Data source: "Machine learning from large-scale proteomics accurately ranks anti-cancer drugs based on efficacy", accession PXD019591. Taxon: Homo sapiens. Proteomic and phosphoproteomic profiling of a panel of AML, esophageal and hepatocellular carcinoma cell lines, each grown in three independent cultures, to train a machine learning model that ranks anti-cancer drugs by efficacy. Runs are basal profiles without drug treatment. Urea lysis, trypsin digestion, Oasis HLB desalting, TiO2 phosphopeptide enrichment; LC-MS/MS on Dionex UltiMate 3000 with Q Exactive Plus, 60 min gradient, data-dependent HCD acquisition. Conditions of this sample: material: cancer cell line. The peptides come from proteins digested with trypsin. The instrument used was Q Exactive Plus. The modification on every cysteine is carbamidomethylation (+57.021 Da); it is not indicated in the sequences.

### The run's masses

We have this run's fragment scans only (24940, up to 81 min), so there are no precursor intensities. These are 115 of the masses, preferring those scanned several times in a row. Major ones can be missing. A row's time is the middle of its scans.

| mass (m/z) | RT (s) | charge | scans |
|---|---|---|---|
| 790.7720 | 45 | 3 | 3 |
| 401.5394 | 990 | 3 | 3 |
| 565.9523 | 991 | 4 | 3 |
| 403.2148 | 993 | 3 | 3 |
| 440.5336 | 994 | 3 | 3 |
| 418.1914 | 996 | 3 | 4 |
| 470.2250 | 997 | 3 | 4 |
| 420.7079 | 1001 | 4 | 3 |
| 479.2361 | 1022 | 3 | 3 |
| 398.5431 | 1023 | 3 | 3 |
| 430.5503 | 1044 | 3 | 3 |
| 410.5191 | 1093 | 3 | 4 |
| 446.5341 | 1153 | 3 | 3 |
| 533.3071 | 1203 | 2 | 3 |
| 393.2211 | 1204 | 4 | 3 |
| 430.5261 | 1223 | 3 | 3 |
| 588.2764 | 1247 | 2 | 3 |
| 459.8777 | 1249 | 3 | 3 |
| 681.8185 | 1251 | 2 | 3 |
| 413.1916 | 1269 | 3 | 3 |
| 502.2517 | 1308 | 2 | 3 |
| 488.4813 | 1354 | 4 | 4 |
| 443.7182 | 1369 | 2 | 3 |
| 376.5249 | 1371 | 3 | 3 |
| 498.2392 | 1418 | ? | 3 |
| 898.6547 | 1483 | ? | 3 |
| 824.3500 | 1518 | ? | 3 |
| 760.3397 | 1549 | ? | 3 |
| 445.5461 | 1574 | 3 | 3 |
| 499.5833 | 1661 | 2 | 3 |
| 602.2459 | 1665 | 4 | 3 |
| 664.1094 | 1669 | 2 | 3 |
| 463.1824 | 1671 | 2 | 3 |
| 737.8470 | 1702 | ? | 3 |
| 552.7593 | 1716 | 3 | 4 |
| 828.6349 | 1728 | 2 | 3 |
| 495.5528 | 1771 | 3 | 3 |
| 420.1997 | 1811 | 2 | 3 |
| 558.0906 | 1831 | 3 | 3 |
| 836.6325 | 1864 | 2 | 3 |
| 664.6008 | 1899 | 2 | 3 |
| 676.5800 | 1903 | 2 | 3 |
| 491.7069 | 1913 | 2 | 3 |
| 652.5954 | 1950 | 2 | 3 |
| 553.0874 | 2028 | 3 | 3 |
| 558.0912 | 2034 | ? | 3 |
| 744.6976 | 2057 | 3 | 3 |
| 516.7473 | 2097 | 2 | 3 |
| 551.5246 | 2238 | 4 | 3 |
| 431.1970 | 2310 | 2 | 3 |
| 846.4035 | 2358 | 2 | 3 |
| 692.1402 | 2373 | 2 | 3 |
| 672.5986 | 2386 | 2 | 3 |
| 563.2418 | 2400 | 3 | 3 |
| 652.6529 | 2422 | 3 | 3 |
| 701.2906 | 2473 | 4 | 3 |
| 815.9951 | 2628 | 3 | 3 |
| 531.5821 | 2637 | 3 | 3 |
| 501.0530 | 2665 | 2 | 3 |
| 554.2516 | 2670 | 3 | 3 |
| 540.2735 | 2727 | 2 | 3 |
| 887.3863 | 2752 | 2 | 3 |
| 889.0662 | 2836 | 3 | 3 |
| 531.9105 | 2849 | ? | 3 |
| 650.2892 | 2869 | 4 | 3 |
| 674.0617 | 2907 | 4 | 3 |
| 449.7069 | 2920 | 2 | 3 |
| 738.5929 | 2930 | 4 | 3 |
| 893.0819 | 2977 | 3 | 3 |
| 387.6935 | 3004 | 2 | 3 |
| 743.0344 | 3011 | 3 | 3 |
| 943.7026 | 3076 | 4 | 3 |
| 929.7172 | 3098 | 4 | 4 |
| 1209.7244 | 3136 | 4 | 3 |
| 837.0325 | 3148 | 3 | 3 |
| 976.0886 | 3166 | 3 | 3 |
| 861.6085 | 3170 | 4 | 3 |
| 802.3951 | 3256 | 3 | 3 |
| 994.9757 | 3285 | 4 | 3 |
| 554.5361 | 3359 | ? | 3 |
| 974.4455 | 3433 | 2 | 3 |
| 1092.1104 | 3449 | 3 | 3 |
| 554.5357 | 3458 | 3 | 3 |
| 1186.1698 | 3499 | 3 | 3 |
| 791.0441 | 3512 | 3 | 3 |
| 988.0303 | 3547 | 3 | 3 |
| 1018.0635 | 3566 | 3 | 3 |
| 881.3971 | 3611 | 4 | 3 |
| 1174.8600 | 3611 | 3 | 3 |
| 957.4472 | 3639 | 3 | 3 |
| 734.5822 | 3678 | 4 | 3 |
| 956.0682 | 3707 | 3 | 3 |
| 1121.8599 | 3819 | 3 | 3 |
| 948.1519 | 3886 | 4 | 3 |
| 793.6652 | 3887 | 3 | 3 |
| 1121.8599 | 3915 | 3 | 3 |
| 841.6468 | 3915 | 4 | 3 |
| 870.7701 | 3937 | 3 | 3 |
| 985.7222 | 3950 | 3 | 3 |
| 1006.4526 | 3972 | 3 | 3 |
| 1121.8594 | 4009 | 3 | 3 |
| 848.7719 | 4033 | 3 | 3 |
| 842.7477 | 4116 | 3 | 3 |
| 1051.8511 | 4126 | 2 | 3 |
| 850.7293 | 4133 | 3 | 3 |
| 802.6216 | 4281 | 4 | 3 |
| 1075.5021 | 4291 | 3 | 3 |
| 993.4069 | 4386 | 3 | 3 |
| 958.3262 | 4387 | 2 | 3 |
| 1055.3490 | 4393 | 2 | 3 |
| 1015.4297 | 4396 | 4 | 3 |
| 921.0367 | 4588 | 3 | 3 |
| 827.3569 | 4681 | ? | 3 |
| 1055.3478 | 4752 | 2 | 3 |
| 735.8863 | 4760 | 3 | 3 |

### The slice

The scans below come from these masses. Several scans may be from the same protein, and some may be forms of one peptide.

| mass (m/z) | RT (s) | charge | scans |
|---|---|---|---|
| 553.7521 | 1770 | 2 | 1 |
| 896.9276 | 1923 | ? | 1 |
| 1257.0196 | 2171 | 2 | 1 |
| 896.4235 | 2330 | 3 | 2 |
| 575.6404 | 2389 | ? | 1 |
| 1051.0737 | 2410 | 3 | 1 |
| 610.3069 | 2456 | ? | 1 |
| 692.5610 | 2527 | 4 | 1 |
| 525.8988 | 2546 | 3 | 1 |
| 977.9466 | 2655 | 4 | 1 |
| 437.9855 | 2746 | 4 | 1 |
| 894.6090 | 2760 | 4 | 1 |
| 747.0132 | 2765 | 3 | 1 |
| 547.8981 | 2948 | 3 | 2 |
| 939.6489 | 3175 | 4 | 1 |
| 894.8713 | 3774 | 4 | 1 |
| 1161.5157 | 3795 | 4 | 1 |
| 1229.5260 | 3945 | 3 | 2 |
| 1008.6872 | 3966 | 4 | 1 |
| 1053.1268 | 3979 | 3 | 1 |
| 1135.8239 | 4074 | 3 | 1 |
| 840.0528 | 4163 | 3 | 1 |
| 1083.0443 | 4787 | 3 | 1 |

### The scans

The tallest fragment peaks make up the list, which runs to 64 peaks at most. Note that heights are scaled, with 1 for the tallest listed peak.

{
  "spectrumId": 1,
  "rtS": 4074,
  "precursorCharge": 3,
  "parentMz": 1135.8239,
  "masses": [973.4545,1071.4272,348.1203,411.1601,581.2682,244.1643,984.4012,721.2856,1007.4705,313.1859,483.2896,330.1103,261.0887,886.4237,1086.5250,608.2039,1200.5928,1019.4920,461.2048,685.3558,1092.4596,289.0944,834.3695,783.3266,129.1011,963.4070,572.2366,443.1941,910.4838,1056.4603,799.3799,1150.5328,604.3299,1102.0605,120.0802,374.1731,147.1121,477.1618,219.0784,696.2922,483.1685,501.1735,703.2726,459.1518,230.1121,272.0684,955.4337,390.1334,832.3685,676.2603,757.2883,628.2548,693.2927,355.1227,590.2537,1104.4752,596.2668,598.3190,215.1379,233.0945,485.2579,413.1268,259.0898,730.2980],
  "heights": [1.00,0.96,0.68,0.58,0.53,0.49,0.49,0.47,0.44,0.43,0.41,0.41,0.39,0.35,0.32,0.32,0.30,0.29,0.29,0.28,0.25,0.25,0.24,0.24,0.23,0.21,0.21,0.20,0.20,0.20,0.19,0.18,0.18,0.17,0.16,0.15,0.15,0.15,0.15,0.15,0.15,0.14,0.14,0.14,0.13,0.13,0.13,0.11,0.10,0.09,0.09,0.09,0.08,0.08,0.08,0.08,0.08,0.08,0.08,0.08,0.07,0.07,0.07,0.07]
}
Sequence: MESMEIIEEIQCQTQQENLSSNSDGIS[Phospho]PK
P(correct): 98%
From: Serine/threonine-protein kinase ATR (ATR, Q13535)
What each peak is:
  147.11 y1
  244.16 y2
  411.16 y3
  581.27 y5
  696.29 y6
  783.33 y7
  984.40 y9
  1071.43 y10
  261.09 b2
  348.12 b3
  608.20 b5
  721.29 b6
  834.37 b7
  963.41 b8
  1092.46 b9
  129.10 y1-18
  313.19 y3-98
  483.29 y5-98
  598.32 y6-98
  685.36 y7-98
  799.38 y8-98
  886.42 y9-98
  973.45 y10-98
  1086.53 y11-98
  1200.59 y12-98
  330.11 b3-18
  703.27 b6-18
  233.09 a2
  693.29 a6
  219.08 SM internal
  230.11 QT internal
  259.09 EE internal
  289.09 QC internal
  374.17 MEI internal
  461.20 SMEI internal
  477.16 ESME internal
  485.26 EIIE internal

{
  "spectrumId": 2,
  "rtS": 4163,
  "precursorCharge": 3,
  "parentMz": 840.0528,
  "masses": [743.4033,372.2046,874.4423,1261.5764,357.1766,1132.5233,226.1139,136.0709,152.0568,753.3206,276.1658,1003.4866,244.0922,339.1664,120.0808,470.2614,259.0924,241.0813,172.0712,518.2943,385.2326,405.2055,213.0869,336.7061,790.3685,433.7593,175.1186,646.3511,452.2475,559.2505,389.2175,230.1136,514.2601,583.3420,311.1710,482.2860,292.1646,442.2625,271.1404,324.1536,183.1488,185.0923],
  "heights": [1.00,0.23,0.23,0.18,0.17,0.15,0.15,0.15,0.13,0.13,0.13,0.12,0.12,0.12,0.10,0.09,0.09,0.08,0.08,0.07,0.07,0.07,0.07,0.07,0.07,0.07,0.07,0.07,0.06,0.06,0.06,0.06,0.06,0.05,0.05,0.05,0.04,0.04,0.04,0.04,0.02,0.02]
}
Sequence: ENLLIGSTS[Phospho]YVEEEMPQIETR
P(correct): 35%
Close rivals: ENLLIGS[Phospho]TSYVEEEMPQIETR (30%); ENLLIGSTSY[Phospho]VEEEMPQIETR (15%); ENLLIGST[Phospho]SYVEEEMPQIETR (15%)
From: Protein ECT2 (ECT2, Q9H8V3)
What each peak is for the first candidate:
  175.12 y1
  276.17 y2
  405.21 y3
  518.29 y4
  646.35 y5
  743.40 y6
  372.20 y6(2+)
  874.44 y7
  1003.49 y8
  1132.52 y9
  1261.58 y10
  244.09 b2
  357.18 b3
  470.26 b4
  583.34 b5
  339.17 b3-18
  452.25 b4-18
  442.26 a4
  241.08 EE-18 internal
  259.09 EE internal

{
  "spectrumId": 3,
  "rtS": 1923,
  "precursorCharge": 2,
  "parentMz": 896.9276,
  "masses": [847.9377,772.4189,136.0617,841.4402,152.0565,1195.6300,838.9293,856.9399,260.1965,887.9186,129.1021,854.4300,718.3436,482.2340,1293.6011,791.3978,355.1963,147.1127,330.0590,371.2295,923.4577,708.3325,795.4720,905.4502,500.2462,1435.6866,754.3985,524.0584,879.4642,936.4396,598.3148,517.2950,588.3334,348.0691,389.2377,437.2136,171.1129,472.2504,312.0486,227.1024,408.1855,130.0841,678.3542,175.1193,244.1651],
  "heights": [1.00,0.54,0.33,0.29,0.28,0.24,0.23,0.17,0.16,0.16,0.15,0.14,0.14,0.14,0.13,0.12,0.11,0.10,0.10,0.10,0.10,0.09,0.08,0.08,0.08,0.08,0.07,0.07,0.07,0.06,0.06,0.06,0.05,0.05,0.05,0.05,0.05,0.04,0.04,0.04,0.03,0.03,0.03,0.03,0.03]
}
Sequence: LGAGGGSPEKS[Phospho]PSAQELK
P(correct): 98%
From: E3 ubiquitin-protein ligase CHIP (STUB1, Q9UNE7)
What each peak is:
  147.11 y1
  260.20 y2
  389.24 y3
  517.30 y4
  588.33 y5
  772.42 y7
  1293.60 y11
  171.11 b2
  500.25 b7
  854.43 b10
  129.10 y1-18
  130.08 y1-17
  371.23 y3-18
  754.40 y7-18
  841.44 y8-98
  1195.63 y11-98
  598.31 y11-98(2+)
  791.40 y17-98(2+)
  482.23 b7-18
  708.33 b9-18
  923.46 b11-98
  1435.69 b16-98
  718.34 b16-98(2+)
  472.25 a7
  847.94 precursor-98(2+)
  887.92 precursor-18(2+)
  227.10 PE internal
  355.20 PEK internal

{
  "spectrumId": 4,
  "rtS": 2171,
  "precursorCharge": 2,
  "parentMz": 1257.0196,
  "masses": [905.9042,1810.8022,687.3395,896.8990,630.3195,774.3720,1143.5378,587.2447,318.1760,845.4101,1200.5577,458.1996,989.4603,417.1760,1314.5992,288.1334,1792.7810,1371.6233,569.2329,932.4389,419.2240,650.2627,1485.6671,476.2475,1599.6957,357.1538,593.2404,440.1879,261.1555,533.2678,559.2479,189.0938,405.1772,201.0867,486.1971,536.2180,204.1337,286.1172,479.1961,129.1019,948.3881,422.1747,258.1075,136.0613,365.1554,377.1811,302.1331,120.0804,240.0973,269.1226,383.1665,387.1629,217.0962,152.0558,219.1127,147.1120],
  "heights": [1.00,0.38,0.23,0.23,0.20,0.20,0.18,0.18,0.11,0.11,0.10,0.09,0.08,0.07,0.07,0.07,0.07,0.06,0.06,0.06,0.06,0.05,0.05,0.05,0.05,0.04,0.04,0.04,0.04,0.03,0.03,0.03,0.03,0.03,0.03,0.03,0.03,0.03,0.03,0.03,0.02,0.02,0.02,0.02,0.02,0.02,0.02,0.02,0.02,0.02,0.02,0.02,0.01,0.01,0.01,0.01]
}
Sequence: TSS[Phospho]FAEPGGGGGGGGGGPGGSASGPGGTGGGK
P(correct): 50%
Close rivals: TS[Phospho]SFAEPGGGGGGGGGGPGGSASGPGGTGGGK (35%); T[Phospho]SSFAEPGGGGGGGGGGPGGSASGPGGTGGGK (15%)
From: Glycogen synthase kinase-3 alpha (GSK3A, P49840)
What each peak is for the first candidate:
  147.11 y1
  204.13 y2
  261.16 y3
  318.18 y4
  419.22 y5
  476.25 y6
  533.27 y7
  630.32 y8
  687.34 y9
  774.37 y10
  845.41 y11
  932.44 y12
  989.46 y13
  1143.54 y15
  1200.56 y16
  1314.60 y18
  1371.62 y19
  1485.67 y21
  1599.70 y23
  1810.80 y26
  905.90 y26(2+)
  129.10 y1-18
  1792.78 y26-18
  896.90 y26-18(2+)
  258.11 b3-98
  405.18 b4-98
  201.09 AE internal
  219.11 FA internal
  269.12 PGGG internal
  383.17 PGGGGG internal
  120.08 immonium F

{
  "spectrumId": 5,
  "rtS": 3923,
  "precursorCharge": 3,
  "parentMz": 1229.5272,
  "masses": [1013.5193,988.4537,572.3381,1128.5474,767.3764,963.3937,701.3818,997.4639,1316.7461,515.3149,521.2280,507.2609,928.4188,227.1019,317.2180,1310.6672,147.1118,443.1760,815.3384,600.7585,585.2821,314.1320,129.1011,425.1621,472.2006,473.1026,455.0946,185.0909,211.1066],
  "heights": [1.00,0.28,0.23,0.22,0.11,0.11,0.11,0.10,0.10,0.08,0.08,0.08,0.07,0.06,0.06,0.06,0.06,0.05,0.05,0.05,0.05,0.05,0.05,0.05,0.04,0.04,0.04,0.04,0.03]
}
Sequence: EVDPSTGELQS[Phospho]LQMPESEGPSS[Phospho]LDPSQEGPTGLK
P(correct): 30%
Close rivals: EVDPSTGELQS[Phospho]LQMPESEGPS[Phospho]SLDPSQEGPTGLK (25%); EVDPSTGELQS[Phospho]LQMPES[Phospho]EGPSSLDPSQEGPTGLK (20%); something unlisted (25%)
From: Sequestosome-1 (SQSTM1, Q13501), if the peptide is right
What each peak is for the first candidate:
  147.11 y1
  317.22 y3
  515.31 y5
  572.34 y6
  701.38 y7
  1013.52 y10
  507.26 y10(2+)
  1128.55 y11
  815.34 b8
  928.42 b9
  129.10 y1-18
  997.46 y20-98(2+)
  211.11 b2-18
  185.09 PS internal
  227.10 PE internal
  314.13 PES internal
  443.18 PESE internal
  472.20 PSTGE internal
  585.28 PSTGEL internal

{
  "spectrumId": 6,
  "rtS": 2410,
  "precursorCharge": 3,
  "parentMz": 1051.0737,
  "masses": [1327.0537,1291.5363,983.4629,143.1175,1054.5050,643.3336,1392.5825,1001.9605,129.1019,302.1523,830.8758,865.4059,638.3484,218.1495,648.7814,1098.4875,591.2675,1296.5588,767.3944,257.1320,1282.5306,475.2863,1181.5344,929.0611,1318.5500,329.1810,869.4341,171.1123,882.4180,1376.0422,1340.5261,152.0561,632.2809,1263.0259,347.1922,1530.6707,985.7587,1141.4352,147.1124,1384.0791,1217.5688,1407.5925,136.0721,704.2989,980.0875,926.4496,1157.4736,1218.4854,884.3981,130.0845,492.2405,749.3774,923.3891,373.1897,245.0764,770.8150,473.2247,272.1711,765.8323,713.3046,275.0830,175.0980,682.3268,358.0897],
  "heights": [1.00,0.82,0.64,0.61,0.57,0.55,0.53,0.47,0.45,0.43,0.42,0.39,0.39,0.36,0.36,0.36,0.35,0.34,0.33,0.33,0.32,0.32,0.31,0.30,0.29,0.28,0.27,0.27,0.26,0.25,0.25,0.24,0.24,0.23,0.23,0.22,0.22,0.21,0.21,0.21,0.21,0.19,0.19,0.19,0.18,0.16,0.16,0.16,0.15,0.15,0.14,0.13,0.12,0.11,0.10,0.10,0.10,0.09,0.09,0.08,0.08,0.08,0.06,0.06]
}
Sequence: GLMAGGRPEGQYS[Phospho]EDEDT[Phospho]DTDEYKEAK
P(correct): 99%
From: Chaperone Ric-8A (RIC8A, Q9NPQ8)
What each peak is:
  147.11 y1
  218.15 y2
  347.19 y3
  475.29 y4
  638.35 y5
  767.39 y6
  882.42 y7
  983.46 y8
  492.24 y8(2+)
  1098.49 y9
  171.11 b2
  302.15 b3
  373.19 b4
  643.33 b7
  869.43 b9
  926.45 b10
  1054.51 b11
  1217.57 b12
  129.10 y1-18
  130.08 y1-17
  329.18 y3-18
  749.38 y6-18
  1181.53 y10-98
  591.27 y10-98(2+)
  1296.56 y11-98
  648.78 y11-98(2+)
  713.30 y12-98(2+)
  770.82 y13-98(2+)
  1530.67 b15-98
  765.83 b15-98(2+)
  143.12 a2
  245.08 ED internal

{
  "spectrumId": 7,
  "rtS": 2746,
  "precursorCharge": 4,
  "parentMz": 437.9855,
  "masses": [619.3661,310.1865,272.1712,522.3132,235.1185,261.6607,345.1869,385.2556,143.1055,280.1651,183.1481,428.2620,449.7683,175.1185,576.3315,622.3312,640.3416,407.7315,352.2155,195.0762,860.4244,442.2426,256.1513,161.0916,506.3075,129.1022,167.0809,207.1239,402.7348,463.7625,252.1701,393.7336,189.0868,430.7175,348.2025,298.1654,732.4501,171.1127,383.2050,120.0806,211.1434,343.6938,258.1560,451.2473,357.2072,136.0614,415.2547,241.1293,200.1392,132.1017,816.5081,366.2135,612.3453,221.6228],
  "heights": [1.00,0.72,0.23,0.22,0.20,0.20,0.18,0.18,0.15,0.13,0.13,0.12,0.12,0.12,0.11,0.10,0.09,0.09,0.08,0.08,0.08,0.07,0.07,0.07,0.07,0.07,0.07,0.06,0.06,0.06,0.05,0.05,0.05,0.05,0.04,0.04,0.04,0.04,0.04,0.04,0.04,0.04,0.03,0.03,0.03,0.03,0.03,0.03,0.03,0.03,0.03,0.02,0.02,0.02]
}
Sequence: STRPPTLS[Phospho]PIPHIPR
P(correct): 99%
From: Retinoblastoma-associated protein (RB1, P06400)
What each peak is:
  175.12 y1
  272.17 y2
  385.26 y3
  522.31 y4
  261.66 y4(2+)
  619.37 y5
  310.19 y5(2+)
  207.12 y5(3+)
  732.45 y6
  415.25 y7(2+)
  189.09 b2
  345.19 b3
  442.24 b4
  221.62 b4(2+)
  640.34 b6
  449.77 y8-98(2+)
  506.31 y9-98(2+)
  622.33 b6-18
  161.09 a2
  612.35 a6
  183.15 PI-28 internal
  211.14 PI internal
  235.12 PH internal
  258.16 TR internal
  348.20 IPH internal

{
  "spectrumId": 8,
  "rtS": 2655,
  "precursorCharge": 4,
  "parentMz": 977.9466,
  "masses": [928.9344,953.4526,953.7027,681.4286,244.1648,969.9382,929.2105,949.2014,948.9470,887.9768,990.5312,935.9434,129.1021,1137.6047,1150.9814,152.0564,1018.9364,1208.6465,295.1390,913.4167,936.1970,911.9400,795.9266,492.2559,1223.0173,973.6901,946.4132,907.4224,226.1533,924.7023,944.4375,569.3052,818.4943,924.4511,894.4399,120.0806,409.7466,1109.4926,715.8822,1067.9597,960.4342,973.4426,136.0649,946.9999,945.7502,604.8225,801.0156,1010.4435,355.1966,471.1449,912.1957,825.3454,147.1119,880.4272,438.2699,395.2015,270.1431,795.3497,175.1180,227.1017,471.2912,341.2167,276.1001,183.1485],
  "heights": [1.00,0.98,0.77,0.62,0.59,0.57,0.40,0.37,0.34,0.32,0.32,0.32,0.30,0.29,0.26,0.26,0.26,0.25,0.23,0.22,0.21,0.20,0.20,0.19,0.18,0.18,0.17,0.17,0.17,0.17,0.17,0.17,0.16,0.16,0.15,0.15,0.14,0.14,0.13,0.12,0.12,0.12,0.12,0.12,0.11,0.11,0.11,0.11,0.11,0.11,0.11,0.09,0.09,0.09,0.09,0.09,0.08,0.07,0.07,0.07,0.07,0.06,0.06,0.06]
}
Sequence: S[Phospho]PQNSHSHSTPSSSVRPNS[Phospho]PSPTALAFGDHPIVQPK
P(correct): 20%
Close rivals: S[Phospho]PQNSHSHST[Phospho]PSSSVRPNSPSPTALAFGDHPIVQPK (10%); SPQNSHSHST[Phospho]PSSSVRPNS[Phospho]PSPTALAFGDHPIVQPK (5%); something unlisted (65%)
From: Serine/threonine-protein kinase tousled-like 1 (TLK1, Q9UKI8), if the peptide is right
What each peak is for the first candidate:
  147.11 y1
  244.16 y2
  471.29 y4
  681.43 y6
  341.22 y6(2+)
  818.49 y7
  409.75 y7(2+)
  990.53 y9
  1137.60 y10
  569.31 y10(2+)
  1208.65 y11
  604.82 y11(2+)
  795.93 y15(2+)
  887.98 y17(2+)
  911.94 y34(4+)
  936.20 y35(4+)
  129.10 y1-18
  226.15 y2-18
  355.20 y3-17
  295.14 b3-98
  1018.94 b19-98(2+)
  953.45 precursor-98(4+)
  973.44 precursor-18(4+)
  973.69 precursor-17(4+)
  270.14 PTA internal
  438.27 PIVQ internal
  120.08 immonium F
  912.20 y34(4+) M+1
  953.70 precursor-98(4+) M+1

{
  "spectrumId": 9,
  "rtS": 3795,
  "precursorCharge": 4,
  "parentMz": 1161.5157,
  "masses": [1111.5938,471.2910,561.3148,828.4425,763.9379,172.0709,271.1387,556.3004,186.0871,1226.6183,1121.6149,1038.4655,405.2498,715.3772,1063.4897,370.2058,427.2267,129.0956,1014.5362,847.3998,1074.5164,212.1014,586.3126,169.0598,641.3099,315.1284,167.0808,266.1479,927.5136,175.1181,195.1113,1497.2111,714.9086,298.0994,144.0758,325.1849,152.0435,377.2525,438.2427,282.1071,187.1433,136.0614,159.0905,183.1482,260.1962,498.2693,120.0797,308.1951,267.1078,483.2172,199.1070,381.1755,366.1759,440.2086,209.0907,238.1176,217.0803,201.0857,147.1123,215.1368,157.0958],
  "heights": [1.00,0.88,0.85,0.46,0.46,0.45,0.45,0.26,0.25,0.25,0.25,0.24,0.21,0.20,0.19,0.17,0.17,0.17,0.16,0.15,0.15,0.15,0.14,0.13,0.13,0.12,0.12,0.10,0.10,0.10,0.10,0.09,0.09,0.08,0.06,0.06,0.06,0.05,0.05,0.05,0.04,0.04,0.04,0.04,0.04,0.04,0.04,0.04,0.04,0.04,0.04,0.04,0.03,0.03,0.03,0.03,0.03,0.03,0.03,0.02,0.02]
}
Sequence: GQEPNDTNQYLKPPSRPS[Phospho]PDSSES[Phospho]DWETLDPSVLEDPNLK at M+1
P(correct): 10%
Close rivals: GQEPNDTNQYLKPPSRPS[Phospho]PDSS[Phospho]ESDWETLDPSVLEDPNLK at M+1 (10%); GQEPNDTNQYLKPPSRPS[Phospho]PDS[Phospho]SESDWETLDPSVLEDPNLK at M+1 (10%); GQEPNDTNQYLKPPS[Phospho]RPS[Phospho]PDSSESDWETLDPSVLEDPNLK at M+1 (10%); something unlisted (60%)
From: Late secretory pathway protein AVL9 homolog (AVL9, Q8NBF6), if the peptide is right
What each peak is for the first candidate:
  147.11 y1
  260.20 y2
  471.29 y4
  586.31 y5
  828.44 y7
  927.51 y8
  1014.54 y9
  1111.59 y10
  556.30 y10(2+)
  1226.62 y11
  186.09 b2
  315.13 b3
  169.06 b2-17
  298.10 b3-17
  325.18 PNL internal
  405.25 YLK internal
  438.24 PPSR internal
  440.21 DPNL internal
  641.31 PSVLED internal
  159.09 immonium W

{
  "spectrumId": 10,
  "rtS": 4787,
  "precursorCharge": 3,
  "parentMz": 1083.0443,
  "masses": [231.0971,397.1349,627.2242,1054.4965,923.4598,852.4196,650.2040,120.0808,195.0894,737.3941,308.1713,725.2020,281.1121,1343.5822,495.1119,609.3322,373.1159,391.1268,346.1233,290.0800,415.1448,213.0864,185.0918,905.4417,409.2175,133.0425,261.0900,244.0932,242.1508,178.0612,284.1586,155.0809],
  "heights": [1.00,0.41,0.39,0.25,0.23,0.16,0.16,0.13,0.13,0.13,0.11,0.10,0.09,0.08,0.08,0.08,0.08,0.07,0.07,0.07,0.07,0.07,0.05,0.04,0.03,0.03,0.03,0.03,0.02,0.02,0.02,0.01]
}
Sequence: GHLTSLQDAMCETMEQQLS[Phospho]S[Phospho]DPDS[Phospho]DPD
P(correct): 45%
Close rivals: GHLTSLQDAMCET[Phospho]MEQQLS[Phospho]SDPDS[Phospho]DPD (35%); GHLTSLQDAMCET[Phospho]MEQQLSS[Phospho]DPDS[Phospho]DPD (10%)
From: Chaperone Ric-8A (RIC8A, Q9NPQ8)
What each peak is for the first candidate:
  231.10 y2
  346.12 y3
  725.20 y6
  195.09 b2
  308.17 b3
  409.22 b4
  609.33 b6
  737.39 b7
  852.42 b8
  923.46 b9
  1054.50 b10
  1343.58 b12
  213.09 y2-18
  415.14 y4-98
  495.11 y4-18
  627.22 y6-98
  905.44 b9-18
  242.15 LQ internal
  244.09 QD internal
  261.09 ME internal
  290.08 CE internal
  373.12 CET-18 internal
  391.13 CET internal
  133.04 immonium C(cam)

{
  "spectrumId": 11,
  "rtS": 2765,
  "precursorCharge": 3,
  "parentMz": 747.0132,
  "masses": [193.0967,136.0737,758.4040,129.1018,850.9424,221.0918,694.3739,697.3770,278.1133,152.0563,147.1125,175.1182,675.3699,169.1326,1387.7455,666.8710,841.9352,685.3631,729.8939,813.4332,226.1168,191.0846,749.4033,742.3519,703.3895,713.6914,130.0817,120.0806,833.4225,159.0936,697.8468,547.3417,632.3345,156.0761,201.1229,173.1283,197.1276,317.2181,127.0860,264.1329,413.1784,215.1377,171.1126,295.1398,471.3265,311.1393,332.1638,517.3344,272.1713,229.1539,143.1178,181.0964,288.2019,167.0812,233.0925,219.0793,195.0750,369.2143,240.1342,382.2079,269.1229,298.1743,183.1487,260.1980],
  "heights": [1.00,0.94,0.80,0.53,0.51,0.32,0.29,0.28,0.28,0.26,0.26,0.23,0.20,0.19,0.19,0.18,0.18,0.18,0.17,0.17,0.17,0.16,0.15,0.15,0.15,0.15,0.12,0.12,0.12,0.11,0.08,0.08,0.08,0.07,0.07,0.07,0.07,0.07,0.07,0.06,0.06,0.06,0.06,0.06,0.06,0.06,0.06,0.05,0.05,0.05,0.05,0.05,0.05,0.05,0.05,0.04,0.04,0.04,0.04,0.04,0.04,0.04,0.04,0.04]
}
Sequence: GYGYGQGAGTLS[Phospho]TDKGESLGIK
P(correct): 55%
Close rivals: GYGYGQGAGTLST[Phospho]DKGESLGIK (25%); GYGYGQGAGT[Phospho]LSTDKGESLGIK (20%)
From: Cysteine and glycine-rich protein 1 (CSRP1, P21291)
What each peak is for the first candidate:
  147.11 y1
  260.20 y2
  317.22 y3
  517.33 y5
  221.09 b2
  278.11 b3
  129.10 y1-18
  1387.75 y14-98
  694.37 y14-98(2+)
  729.89 y15-98(2+)
  758.40 y16-98(2+)
  850.94 y18-98(2+)
  193.10 a2
  143.12 LG-28 internal
  171.11 LG internal
  173.13 SL-28 internal
  197.13 TL-18 internal
  201.12 SL internal
  215.14 TL internal
  136.07 immonium Y

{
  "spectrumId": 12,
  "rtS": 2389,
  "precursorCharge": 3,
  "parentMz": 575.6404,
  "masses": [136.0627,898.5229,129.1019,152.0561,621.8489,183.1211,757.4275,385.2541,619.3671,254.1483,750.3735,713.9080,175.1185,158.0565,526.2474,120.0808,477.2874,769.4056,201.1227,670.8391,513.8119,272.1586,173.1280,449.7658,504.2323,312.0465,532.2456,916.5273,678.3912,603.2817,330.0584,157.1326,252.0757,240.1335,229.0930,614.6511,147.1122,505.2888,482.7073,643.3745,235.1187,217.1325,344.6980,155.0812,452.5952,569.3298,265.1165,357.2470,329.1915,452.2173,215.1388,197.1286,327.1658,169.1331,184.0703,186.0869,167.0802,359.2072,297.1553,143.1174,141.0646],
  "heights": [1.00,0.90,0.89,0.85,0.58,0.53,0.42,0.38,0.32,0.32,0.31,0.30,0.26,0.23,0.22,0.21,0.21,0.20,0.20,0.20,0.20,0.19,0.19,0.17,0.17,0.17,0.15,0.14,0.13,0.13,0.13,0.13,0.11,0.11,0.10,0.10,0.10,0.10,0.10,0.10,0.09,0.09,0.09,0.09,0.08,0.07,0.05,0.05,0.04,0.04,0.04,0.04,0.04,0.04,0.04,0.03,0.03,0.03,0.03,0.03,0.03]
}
Sequence: ISAISEKPLS[Phospho]PHPIR
P(correct): 99%
From: Protein moonraker (KIAA0753, Q2KHM9)
What each peak is:
  175.12 y1
  385.25 y3
  619.37 y5
  201.12 b2
  272.16 b3
  670.84 b12(2+)
  505.29 y4-17
  344.70 y6-98(2+)
  898.52 y8-98
  449.77 y8-98(2+)
  513.81 y9-98(2+)
  678.39 y12-98(2+)
  713.91 y13-98(2+)
  757.43 y14-98(2+)
  254.15 b3-18
  621.85 b12-98(2+)
  173.13 a2
  235.12 PH internal

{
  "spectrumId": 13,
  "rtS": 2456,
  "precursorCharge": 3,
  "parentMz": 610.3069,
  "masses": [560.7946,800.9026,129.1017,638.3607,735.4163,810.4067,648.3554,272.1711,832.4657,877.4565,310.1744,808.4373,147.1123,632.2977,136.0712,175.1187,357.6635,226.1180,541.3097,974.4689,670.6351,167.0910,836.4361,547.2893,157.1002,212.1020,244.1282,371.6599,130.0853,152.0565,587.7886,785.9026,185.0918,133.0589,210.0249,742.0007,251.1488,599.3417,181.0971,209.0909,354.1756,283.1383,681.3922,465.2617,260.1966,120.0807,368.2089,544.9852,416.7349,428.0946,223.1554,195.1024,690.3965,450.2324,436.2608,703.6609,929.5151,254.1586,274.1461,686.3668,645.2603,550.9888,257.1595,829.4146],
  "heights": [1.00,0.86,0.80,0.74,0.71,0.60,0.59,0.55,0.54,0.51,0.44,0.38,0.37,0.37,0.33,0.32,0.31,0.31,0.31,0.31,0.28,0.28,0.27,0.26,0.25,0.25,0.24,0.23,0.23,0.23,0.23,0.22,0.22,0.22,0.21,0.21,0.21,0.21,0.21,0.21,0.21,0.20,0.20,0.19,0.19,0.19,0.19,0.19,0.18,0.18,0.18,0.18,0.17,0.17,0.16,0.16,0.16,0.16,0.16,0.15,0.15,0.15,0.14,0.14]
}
Sequence: SAPTAPT[Phospho]PPPPPPPATPR
P(correct): 65%
Close rivals: S[Phospho]APTAPTPPPPPPPATPR (15%); SAPT[Phospho]APTPPPPPPPATPR (10%)
From: Zinc finger MYM-type protein 3 (ZMYM3, Q14202)
What each peak is for the first candidate:
  175.12 y1
  272.17 y2
  541.31 y5
  638.36 y6
  735.42 y7
  368.21 y7(2+)
  832.47 y8
  416.73 y8(2+)
  929.52 y9
  465.26 y9(2+)
  254.16 y2-18
  645.26 PTAPT[Phospho]P internal

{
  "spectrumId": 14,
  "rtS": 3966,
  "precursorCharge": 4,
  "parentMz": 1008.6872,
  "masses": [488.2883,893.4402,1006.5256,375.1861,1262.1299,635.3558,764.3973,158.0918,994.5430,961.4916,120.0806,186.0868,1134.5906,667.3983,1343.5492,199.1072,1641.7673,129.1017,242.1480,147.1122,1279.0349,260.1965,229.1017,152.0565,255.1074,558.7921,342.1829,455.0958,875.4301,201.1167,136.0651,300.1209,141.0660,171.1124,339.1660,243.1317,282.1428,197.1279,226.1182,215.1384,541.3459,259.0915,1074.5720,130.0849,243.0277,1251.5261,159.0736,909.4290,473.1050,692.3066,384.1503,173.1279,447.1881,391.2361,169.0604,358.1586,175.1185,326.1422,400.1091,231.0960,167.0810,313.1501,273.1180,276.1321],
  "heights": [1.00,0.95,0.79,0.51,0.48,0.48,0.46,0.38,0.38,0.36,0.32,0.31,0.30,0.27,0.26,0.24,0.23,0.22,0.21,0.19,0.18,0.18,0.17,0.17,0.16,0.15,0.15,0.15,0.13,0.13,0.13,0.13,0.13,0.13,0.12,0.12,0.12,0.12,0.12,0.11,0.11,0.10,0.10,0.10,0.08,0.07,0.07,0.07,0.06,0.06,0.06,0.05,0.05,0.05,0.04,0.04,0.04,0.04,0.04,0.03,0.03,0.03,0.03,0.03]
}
Sequence: NASAS[Phospho]FQELEDKKELS[Phospho]EESEDEELQLEEFPMLK
P(correct): 40%
Close rivals: NASAS[Phospho]FQELEDKKELSEES[Phospho]EDEELQLEEFPMLK (30%); NAS[Phospho]ASFQELEDKKELS[Phospho]EESEDEELQLEEFPMLK (10%); NAS[Phospho]ASFQELEDKKELSEES[Phospho]EDEELQLEEFPMLK (5%); something unlisted (15%)
From: DnaJ homolog subfamily C member 2 (DNAJC2, Q99543), if the peptide is right
What each peak is for the first candidate:
  147.11 y1
  260.20 y2
  391.24 y3
  488.29 y4
  635.36 y5
  764.40 y6
  893.44 y7
  1006.53 y8
  1134.59 y9
  186.09 b2
  273.12 b3
  129.10 y1-18
  130.08 y1-17
  558.79 y9-18(2+)
  169.06 b2-17
  255.11 b3-18
  326.14 b4-18
  158.09 a2
  215.14 EL-28 internal
  229.10 PM internal
  231.10 EE-28 internal
  242.15 LQ internal
  243.13 EL internal
  259.09 EE internal
  276.13 FQ internal
  342.18 PML internal
  358.16 LED internal
  120.08 immonium F

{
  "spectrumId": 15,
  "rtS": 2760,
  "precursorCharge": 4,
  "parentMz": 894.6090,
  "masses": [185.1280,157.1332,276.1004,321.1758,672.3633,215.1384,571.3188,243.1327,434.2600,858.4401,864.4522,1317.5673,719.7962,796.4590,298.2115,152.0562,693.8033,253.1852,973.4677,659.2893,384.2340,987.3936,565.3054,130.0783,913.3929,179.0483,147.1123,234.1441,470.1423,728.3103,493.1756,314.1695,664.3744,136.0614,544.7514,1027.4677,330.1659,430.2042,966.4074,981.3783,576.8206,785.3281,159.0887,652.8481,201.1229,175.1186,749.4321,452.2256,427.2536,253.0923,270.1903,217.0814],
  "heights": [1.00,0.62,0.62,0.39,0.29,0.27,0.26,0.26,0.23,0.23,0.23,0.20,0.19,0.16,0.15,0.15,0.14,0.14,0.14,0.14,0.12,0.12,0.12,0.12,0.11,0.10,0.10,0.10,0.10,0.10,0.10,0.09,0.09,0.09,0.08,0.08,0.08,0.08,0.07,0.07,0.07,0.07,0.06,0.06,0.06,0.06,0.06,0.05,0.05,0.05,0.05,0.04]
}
Sequence: IALESEGRPEEQM[Oxidation]ESDNCS[Phospho]GGDDDWTHLSSK
P(correct): 60%
Close rivals: IALESEGRPEEQM[Oxidation]ES[Phospho]DNCSGGDDDWTHLSSK (25%); IALES[Phospho]EGRPEEQM[Oxidation]ESDNCSGGDDDWTHLSSK (15%)
From: Sequestosome-1 (SQSTM1, Q13501)
What each peak is for the first candidate:
  147.11 y1
  234.14 y2
  321.18 y3
  434.26 y4
  571.32 y5
  672.36 y6
  858.44 y7
  973.47 y8
  544.75 y9(2+)
  1317.57 y12
  659.29 y12(2+)
  185.13 b2
  298.21 b3
  427.25 b4
  966.41 b17(2+)
  693.80 y13-98(2+)
  157.13 a2
  201.12 LS internal
  215.14 LE-28 internal
  217.08 ES internal
  243.13 LE internal
  276.10 QM[Oxidation] internal
  314.17 ALE internal
  330.17 LES internal
  430.20 SEGR internal
  159.09 immonium W

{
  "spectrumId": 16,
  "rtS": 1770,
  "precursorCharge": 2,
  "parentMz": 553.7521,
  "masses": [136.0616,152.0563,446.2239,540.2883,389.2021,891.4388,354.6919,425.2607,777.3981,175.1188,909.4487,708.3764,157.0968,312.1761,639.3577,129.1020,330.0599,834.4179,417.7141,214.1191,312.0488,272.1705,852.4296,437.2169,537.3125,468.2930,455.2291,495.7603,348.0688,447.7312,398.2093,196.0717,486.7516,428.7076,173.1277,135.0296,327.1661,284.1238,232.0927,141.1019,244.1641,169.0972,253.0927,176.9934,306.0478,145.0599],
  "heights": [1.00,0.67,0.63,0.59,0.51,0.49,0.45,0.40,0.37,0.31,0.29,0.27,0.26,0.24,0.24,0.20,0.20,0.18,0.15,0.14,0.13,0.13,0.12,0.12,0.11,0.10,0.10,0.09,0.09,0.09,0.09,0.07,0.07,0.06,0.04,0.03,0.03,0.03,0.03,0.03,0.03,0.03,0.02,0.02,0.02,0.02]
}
Sequence: VGGSS[Phospho]VDLHR
P(correct): 98%
From: Catenin delta-1 (CTNND1, O60716)
What each peak is:
  175.12 y1
  312.18 y2
  425.26 y3
  540.29 y4
  639.36 y5
  157.10 b2
  214.12 b3
  708.38 y6-98
  354.69 y6-98(2+)
  398.21 y7-98(2+)
  852.43 y8-98
  909.45 y9-98
  455.23 y9-98(2+)
  834.42 b9-98
  417.71 b9-98(2+)
  129.10 a2
  145.06 GS internal

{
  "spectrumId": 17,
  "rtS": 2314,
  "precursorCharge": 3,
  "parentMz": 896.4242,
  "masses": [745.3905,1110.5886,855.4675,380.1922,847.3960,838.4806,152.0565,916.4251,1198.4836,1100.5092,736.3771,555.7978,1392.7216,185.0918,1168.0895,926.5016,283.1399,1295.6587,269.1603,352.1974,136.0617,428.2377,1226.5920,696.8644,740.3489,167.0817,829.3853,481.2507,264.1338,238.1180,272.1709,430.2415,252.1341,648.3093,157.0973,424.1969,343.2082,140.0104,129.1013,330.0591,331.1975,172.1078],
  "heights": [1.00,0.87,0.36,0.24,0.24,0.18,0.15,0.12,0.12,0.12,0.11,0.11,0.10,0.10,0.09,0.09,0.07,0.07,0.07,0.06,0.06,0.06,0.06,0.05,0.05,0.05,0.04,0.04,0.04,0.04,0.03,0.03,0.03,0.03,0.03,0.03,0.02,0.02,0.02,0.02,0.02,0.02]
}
Sequence: SPS[Phospho]PPTQHTGQPPGQPSAPSQLSAPR
P(correct): 50%
Close rivals: S[Phospho]PSPPTQHTGQPPGQPSAPSQLSAPR (30%); SPSPPTQHT[Phospho]GQPPGQPSAPSQLSAPR (5%); SPSPPT[Phospho]QHTGQPPGQPSAPSQLSAPR (5%)
From: Rho GTPase-activating protein 17 (ARHGAP17, Q68EM7)
What each peak is for the first candidate:
  272.17 y2
  343.21 y3
  172.11 y3(2+)
  430.24 y4
  855.47 y8
  428.24 y8(2+)
  926.50 y9
  1110.59 y11
  555.80 y11(2+)
  1295.66 y13
  1392.72 y14
  696.86 y14(2+)
  745.39 y15(2+)
  185.09 b2
  1198.48 b11
  167.08 b2-18
  1100.51 b11-98
  740.35 b15-98(2+)
  157.10 a2
  252.13 PPG internal
  283.14 GQP internal
  380.19 GQPP internal

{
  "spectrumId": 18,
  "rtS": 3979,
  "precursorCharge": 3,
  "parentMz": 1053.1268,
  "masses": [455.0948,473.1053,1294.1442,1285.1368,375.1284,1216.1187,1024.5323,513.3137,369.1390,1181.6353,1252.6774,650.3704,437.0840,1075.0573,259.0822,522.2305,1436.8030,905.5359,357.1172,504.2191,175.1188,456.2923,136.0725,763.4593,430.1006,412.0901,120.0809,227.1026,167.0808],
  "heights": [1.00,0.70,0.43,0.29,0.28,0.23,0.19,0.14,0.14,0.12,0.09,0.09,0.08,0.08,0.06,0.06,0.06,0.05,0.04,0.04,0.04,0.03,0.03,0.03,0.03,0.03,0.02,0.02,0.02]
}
Sequence: unknown

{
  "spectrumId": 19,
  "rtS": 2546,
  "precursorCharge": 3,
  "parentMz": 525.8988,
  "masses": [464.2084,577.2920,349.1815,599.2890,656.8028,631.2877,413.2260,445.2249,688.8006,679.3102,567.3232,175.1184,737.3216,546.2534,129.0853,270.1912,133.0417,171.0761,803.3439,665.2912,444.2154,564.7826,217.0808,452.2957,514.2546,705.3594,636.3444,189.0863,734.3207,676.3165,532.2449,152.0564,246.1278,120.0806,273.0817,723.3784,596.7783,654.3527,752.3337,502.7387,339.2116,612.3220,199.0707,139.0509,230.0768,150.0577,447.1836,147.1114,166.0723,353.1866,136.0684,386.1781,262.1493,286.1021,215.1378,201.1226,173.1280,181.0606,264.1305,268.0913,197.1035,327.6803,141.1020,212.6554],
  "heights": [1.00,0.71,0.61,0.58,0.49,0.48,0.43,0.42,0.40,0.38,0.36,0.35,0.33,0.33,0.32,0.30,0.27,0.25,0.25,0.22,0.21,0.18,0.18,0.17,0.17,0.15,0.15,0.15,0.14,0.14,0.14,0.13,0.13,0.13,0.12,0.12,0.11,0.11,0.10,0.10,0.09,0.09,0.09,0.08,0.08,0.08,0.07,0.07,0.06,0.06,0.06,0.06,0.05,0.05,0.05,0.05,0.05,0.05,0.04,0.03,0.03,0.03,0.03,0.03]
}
Sequence: RLS[Phospho]LDSSCLDSSR
P(correct): 99%
From: Poly(A) polymerase gamma (PAPOLG, Q9BWT3)
What each peak is:
  175.12 y1
  262.15 y2
  349.18 y3
  464.21 y4
  577.29 y5
  737.32 y6
  270.19 b2
  752.33 b6
  447.18 y4-17
  339.21 b3-98
  452.30 b4-98
  567.32 b5-98
  654.35 b6-98
  734.32 b6-18
  327.68 b6-98(2+)
  133.04 immonium C(cam)

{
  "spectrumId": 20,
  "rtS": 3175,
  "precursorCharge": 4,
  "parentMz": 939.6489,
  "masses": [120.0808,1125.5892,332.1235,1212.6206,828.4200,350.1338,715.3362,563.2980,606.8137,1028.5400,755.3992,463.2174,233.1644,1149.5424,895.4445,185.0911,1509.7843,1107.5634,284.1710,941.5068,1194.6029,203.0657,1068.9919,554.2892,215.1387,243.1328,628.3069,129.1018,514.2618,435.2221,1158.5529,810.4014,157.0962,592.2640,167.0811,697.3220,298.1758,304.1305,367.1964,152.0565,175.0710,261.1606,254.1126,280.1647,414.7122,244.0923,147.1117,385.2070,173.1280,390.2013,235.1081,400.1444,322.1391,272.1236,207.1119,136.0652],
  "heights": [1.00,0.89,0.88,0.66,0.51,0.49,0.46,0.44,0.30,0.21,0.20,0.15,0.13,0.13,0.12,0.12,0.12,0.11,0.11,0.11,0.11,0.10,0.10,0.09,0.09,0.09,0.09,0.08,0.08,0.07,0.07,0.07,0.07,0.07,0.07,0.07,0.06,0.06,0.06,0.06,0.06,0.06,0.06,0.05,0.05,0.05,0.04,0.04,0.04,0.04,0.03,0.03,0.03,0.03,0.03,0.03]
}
Sequence: DSFIENSSSNCTS[Phospho]GSSKPNS[Phospho]PSISPSILSNTEHK
P(correct): 20%
Close rivals: DSFIENSSSNCTSGSS[Phospho]KPNS[Phospho]PSISPSILSNTEHK (20%); DSFIENSSSNCTSGS[Phospho]SKPNS[Phospho]PSISPSILSNTEHK (20%); DSFIENS[Phospho]SSNCTSGSSKPNS[Phospho]PSISPSILSNTEHK (10%); something unlisted (30%)
From: Ataxin-2 (ATXN2, Q99700), if the peptide is right
What each peak is for the first candidate:
  147.11 y1
  284.17 y2
  207.11 y3(2+)
  514.26 y4
  628.31 y5
  715.34 y6
  828.42 y7
  414.71 y7(2+)
  941.51 y8
  1028.54 y9
  1125.59 y10
  563.30 y10(2+)
  1212.62 y11
  606.81 y11(2+)
  1509.78 y14
  755.40 y14(2+)
  203.07 b2
  350.13 b3
  463.22 b4
  592.26 b5
  129.10 y1-18
  697.32 y6-18
  810.40 y7-18
  554.29 y10-18(2+)
  1194.60 y11-18
  1158.55 y22-98(2+)
  332.12 b3-18
  175.07 a2
  322.14 a3
  435.22 a4
  157.10 PS-28 internal
  167.08 PS-18 internal
  185.09 PS internal
  215.14 IE-28 internal
  233.16 FI-28 internal
  235.11 SF internal
  243.13 IE internal
  244.09 EN internal
  254.11 SPS-18 internal
  261.16 FI internal
  272.12 SPS internal
  280.16 PSI-18 internal
  298.18 PSI internal
  385.21 PSIS internal
  390.20 FIE internal
  120.08 immonium F

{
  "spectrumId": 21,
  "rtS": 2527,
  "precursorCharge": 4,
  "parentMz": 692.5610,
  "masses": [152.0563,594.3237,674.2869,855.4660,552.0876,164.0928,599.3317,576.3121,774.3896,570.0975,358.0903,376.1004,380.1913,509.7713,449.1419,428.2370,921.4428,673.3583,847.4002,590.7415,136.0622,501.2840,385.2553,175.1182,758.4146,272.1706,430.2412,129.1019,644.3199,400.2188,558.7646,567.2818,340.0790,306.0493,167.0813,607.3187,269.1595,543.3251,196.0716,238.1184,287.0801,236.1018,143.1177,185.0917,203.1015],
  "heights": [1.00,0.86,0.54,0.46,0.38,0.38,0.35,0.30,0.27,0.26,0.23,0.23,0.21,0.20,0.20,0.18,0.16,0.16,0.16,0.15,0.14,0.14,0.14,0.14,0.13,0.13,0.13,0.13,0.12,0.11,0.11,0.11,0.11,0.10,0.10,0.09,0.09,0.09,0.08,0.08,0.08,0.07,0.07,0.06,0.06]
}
Sequence: S[Phospho]PS[Phospho]PPTQHTGQPPGQPSAPSQLSAPR
P(correct): 45%
Close rivals: SPS[Phospho]PPTQHT[Phospho]GQPPGQPSAPSQLSAPR (15%); SPS[Phospho]PPT[Phospho]QHTGQPPGQPSAPSQLSAPR (10%); S[Phospho]PSPPTQHT[Phospho]GQPPGQPSAPSQLSAPR (5%); something unlisted (25%)
From: Rho GTPase-activating protein 17 (ARHGAP17, Q68EM7), if the peptide is right
What each peak is for the first candidate:
  175.12 y1
  272.17 y2
  430.24 y4
  543.33 y5
  758.41 y7
  855.47 y8
  428.24 y8(2+)
  167.08 b2-98
  590.74 b11-98(2+)

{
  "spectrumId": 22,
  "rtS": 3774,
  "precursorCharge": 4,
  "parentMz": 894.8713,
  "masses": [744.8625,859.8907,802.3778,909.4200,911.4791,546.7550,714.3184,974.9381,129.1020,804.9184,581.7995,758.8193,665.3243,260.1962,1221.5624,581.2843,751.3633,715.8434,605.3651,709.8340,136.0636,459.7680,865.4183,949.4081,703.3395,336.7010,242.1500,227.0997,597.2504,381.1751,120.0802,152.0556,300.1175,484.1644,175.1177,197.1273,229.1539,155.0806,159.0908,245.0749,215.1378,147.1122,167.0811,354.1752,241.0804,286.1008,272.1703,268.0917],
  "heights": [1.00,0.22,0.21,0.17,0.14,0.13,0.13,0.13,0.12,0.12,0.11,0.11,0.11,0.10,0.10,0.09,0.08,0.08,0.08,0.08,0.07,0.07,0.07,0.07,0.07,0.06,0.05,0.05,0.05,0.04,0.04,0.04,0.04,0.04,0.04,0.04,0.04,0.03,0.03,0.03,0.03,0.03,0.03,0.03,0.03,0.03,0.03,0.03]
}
Sequence: DSTES[Phospho]IPVSDEDSDAMVDDPNDEDFVPFRPR
P(correct): 35%
Close rivals: DS[Phospho]TESIPVSDEDSDAMVDDPNDEDFVPFRPR (20%); DSTESIPVSDEDS[Phospho]DAMVDDPNDEDFVPFRPR (10%); DSTESIPVS[Phospho]DEDSDAMVDDPNDEDFVPFRPR (10%); something unlisted (25%)
From: Zinc finger MYM-type protein 3 (ZMYM3, Q14202), if the peptide is right
What each peak is for the first candidate:
  175.12 y1
  272.17 y2
  336.70 y5(2+)
  459.77 y7(2+)
  581.80 y9(2+)
  744.86 y12(2+)
  802.38 y13(2+)
  859.89 y14(2+)
  909.42 y15(2+)
  974.94 y16(2+)
  286.10 b3-18
  197.13 PV internal
  245.07 DE internal
  120.08 immonium F

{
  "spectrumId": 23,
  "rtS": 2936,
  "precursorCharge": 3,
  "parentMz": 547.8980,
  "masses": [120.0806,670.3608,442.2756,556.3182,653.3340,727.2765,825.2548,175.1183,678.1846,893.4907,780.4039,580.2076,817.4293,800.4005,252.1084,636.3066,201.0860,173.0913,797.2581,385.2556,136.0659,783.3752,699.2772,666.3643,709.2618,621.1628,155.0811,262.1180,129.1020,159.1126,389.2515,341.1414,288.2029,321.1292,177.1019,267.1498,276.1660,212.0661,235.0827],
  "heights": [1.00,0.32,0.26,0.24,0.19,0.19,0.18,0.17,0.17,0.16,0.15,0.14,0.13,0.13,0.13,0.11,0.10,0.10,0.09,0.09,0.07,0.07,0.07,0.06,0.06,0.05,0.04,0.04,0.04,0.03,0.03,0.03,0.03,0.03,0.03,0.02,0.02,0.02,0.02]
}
Sequence: HNS[Phospho]SDGFFNNGPLR
P(correct): 70%
Close rivals: HNSS[Phospho]DGFFNNGPLR (25%)
From: Vasculin-like protein 1 (GPBP1L1, Q9HC44)
What each peak is for the first candidate:
  175.12 y1
  288.20 y2
  385.26 y3
  442.28 y4
  556.32 y5
  670.36 y6
  817.43 y7
  252.11 b2
  621.16 b5
  678.18 b6
  825.25 b7
  653.33 y6-17
  800.40 y7-17
  235.08 b2-17
  321.13 b3-98
  580.21 b6-98
  727.28 b7-98
  797.26 a7
  155.08 GP internal
  262.12 FN internal
  120.08 immonium F

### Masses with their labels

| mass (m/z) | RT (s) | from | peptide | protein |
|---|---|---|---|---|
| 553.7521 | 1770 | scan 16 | VGGSS[Phospho]VDLHR | CTNND1 |
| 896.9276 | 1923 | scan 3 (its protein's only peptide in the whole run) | LGAGGGSPEKS[Phospho]PSAQELK | STUB1 (rests on one peptide) |
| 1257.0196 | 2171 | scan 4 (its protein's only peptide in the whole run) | TSS[Phospho]FAEPGGGGGGGGGGPGGSASGPGGTGGGK (site uncertain) | GSK3A (rests on one peptide) |
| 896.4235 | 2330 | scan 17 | SPS[Phospho]PPTQHTGQPPGQPSAPSQLSAPR (site uncertain) | ARHGAP17 |
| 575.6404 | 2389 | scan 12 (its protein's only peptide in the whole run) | ISAISEKPLS[Phospho]PHPIR | KIAA0753 (rests on one peptide) |
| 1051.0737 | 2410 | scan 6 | GLMAGGRPEGQYS[Phospho]EDEDT[Phospho]DTDEYKEAK | RIC8A |
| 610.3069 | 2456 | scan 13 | SAPTAPT[Phospho]PPPPPPPATPR (site uncertain) | ZMYM3 |
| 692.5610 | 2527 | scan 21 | S[Phospho]PS[Phospho]PPTQHTGQPPGQPSAPSQLSAPR (only a guess) | ARHGAP17, if the peptide is right |
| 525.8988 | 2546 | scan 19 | RLS[Phospho]LDSSCLDSSR | PAPOLG |
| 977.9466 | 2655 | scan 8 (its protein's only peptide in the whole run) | S[Phospho]PQNSHSHSTPSSSVRPNS[Phospho]PSPTALAFGDHPIVQPK (only a guess) | TLK1, if the peptide is right (rests on one peptide) |
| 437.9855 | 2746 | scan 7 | STRPPTLS[Phospho]PIPHIPR | RB1 |
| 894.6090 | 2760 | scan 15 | IALESEGRPEEQM[Oxidation]ESDNCS[Phospho]GGDDDWTHLSSK (site uncertain) | SQSTM1 |
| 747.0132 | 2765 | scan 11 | GYGYGQGAGTLS[Phospho]TDKGESLGIK (site uncertain) | CSRP1 |
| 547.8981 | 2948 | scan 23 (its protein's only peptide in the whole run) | HNS[Phospho]SDGFFNNGPLR (site uncertain) | GPBP1L1 (rests on one peptide) |
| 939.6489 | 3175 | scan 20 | DSFIENSSSNCTS[Phospho]GSSKPNS[Phospho]PSISPSILSNTEHK (only a guess) | ATXN2, if the peptide is right |
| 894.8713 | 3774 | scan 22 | DSTES[Phospho]IPVSDEDSDAMVDDPNDEDFVPFRPR (only a guess) | ZMYM3, if the peptide is right |
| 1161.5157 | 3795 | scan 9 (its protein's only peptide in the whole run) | GQEPNDTNQYLKPPSRPS[Phospho]PDSSES[Phospho]DWETLDPSVLEDPNLK at M+1 (only a guess) | AVL9, if the peptide is right (rests on one peptide) |
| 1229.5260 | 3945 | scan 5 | EVDPSTGELQS[Phospho]LQMPESEGPSS[Phospho]LDPSQEGPTGLK (only a guess) | SQSTM1, if the peptide is right |
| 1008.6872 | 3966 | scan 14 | NASAS[Phospho]FQELEDKKELS[Phospho]EESEDEELQLEEFPMLK (only a guess) | DNAJC2, if the peptide is right |
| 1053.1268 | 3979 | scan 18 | no label | - |
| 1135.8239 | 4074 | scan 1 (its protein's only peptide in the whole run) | MESMEIIEEIQCQTQQENLSSNSDGIS[Phospho]PK | ATR (rests on one peptide) |
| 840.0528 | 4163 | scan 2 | ENLLIGSTS[Phospho]YVEEEMPQIETR (site uncertain) | ECT2 |
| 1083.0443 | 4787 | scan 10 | GHLTSLQDAMCETMEQQLS[Phospho]S[Phospho]DPDS[Phospho]DPD (site uncertain) | RIC8A |

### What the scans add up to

- Scans 6 and 10: 2 peptides of Chaperone Ric-8A (RIC8A, Q9NPQ8). These scans cover residues 424-450 and 505-531 of its 531 residues.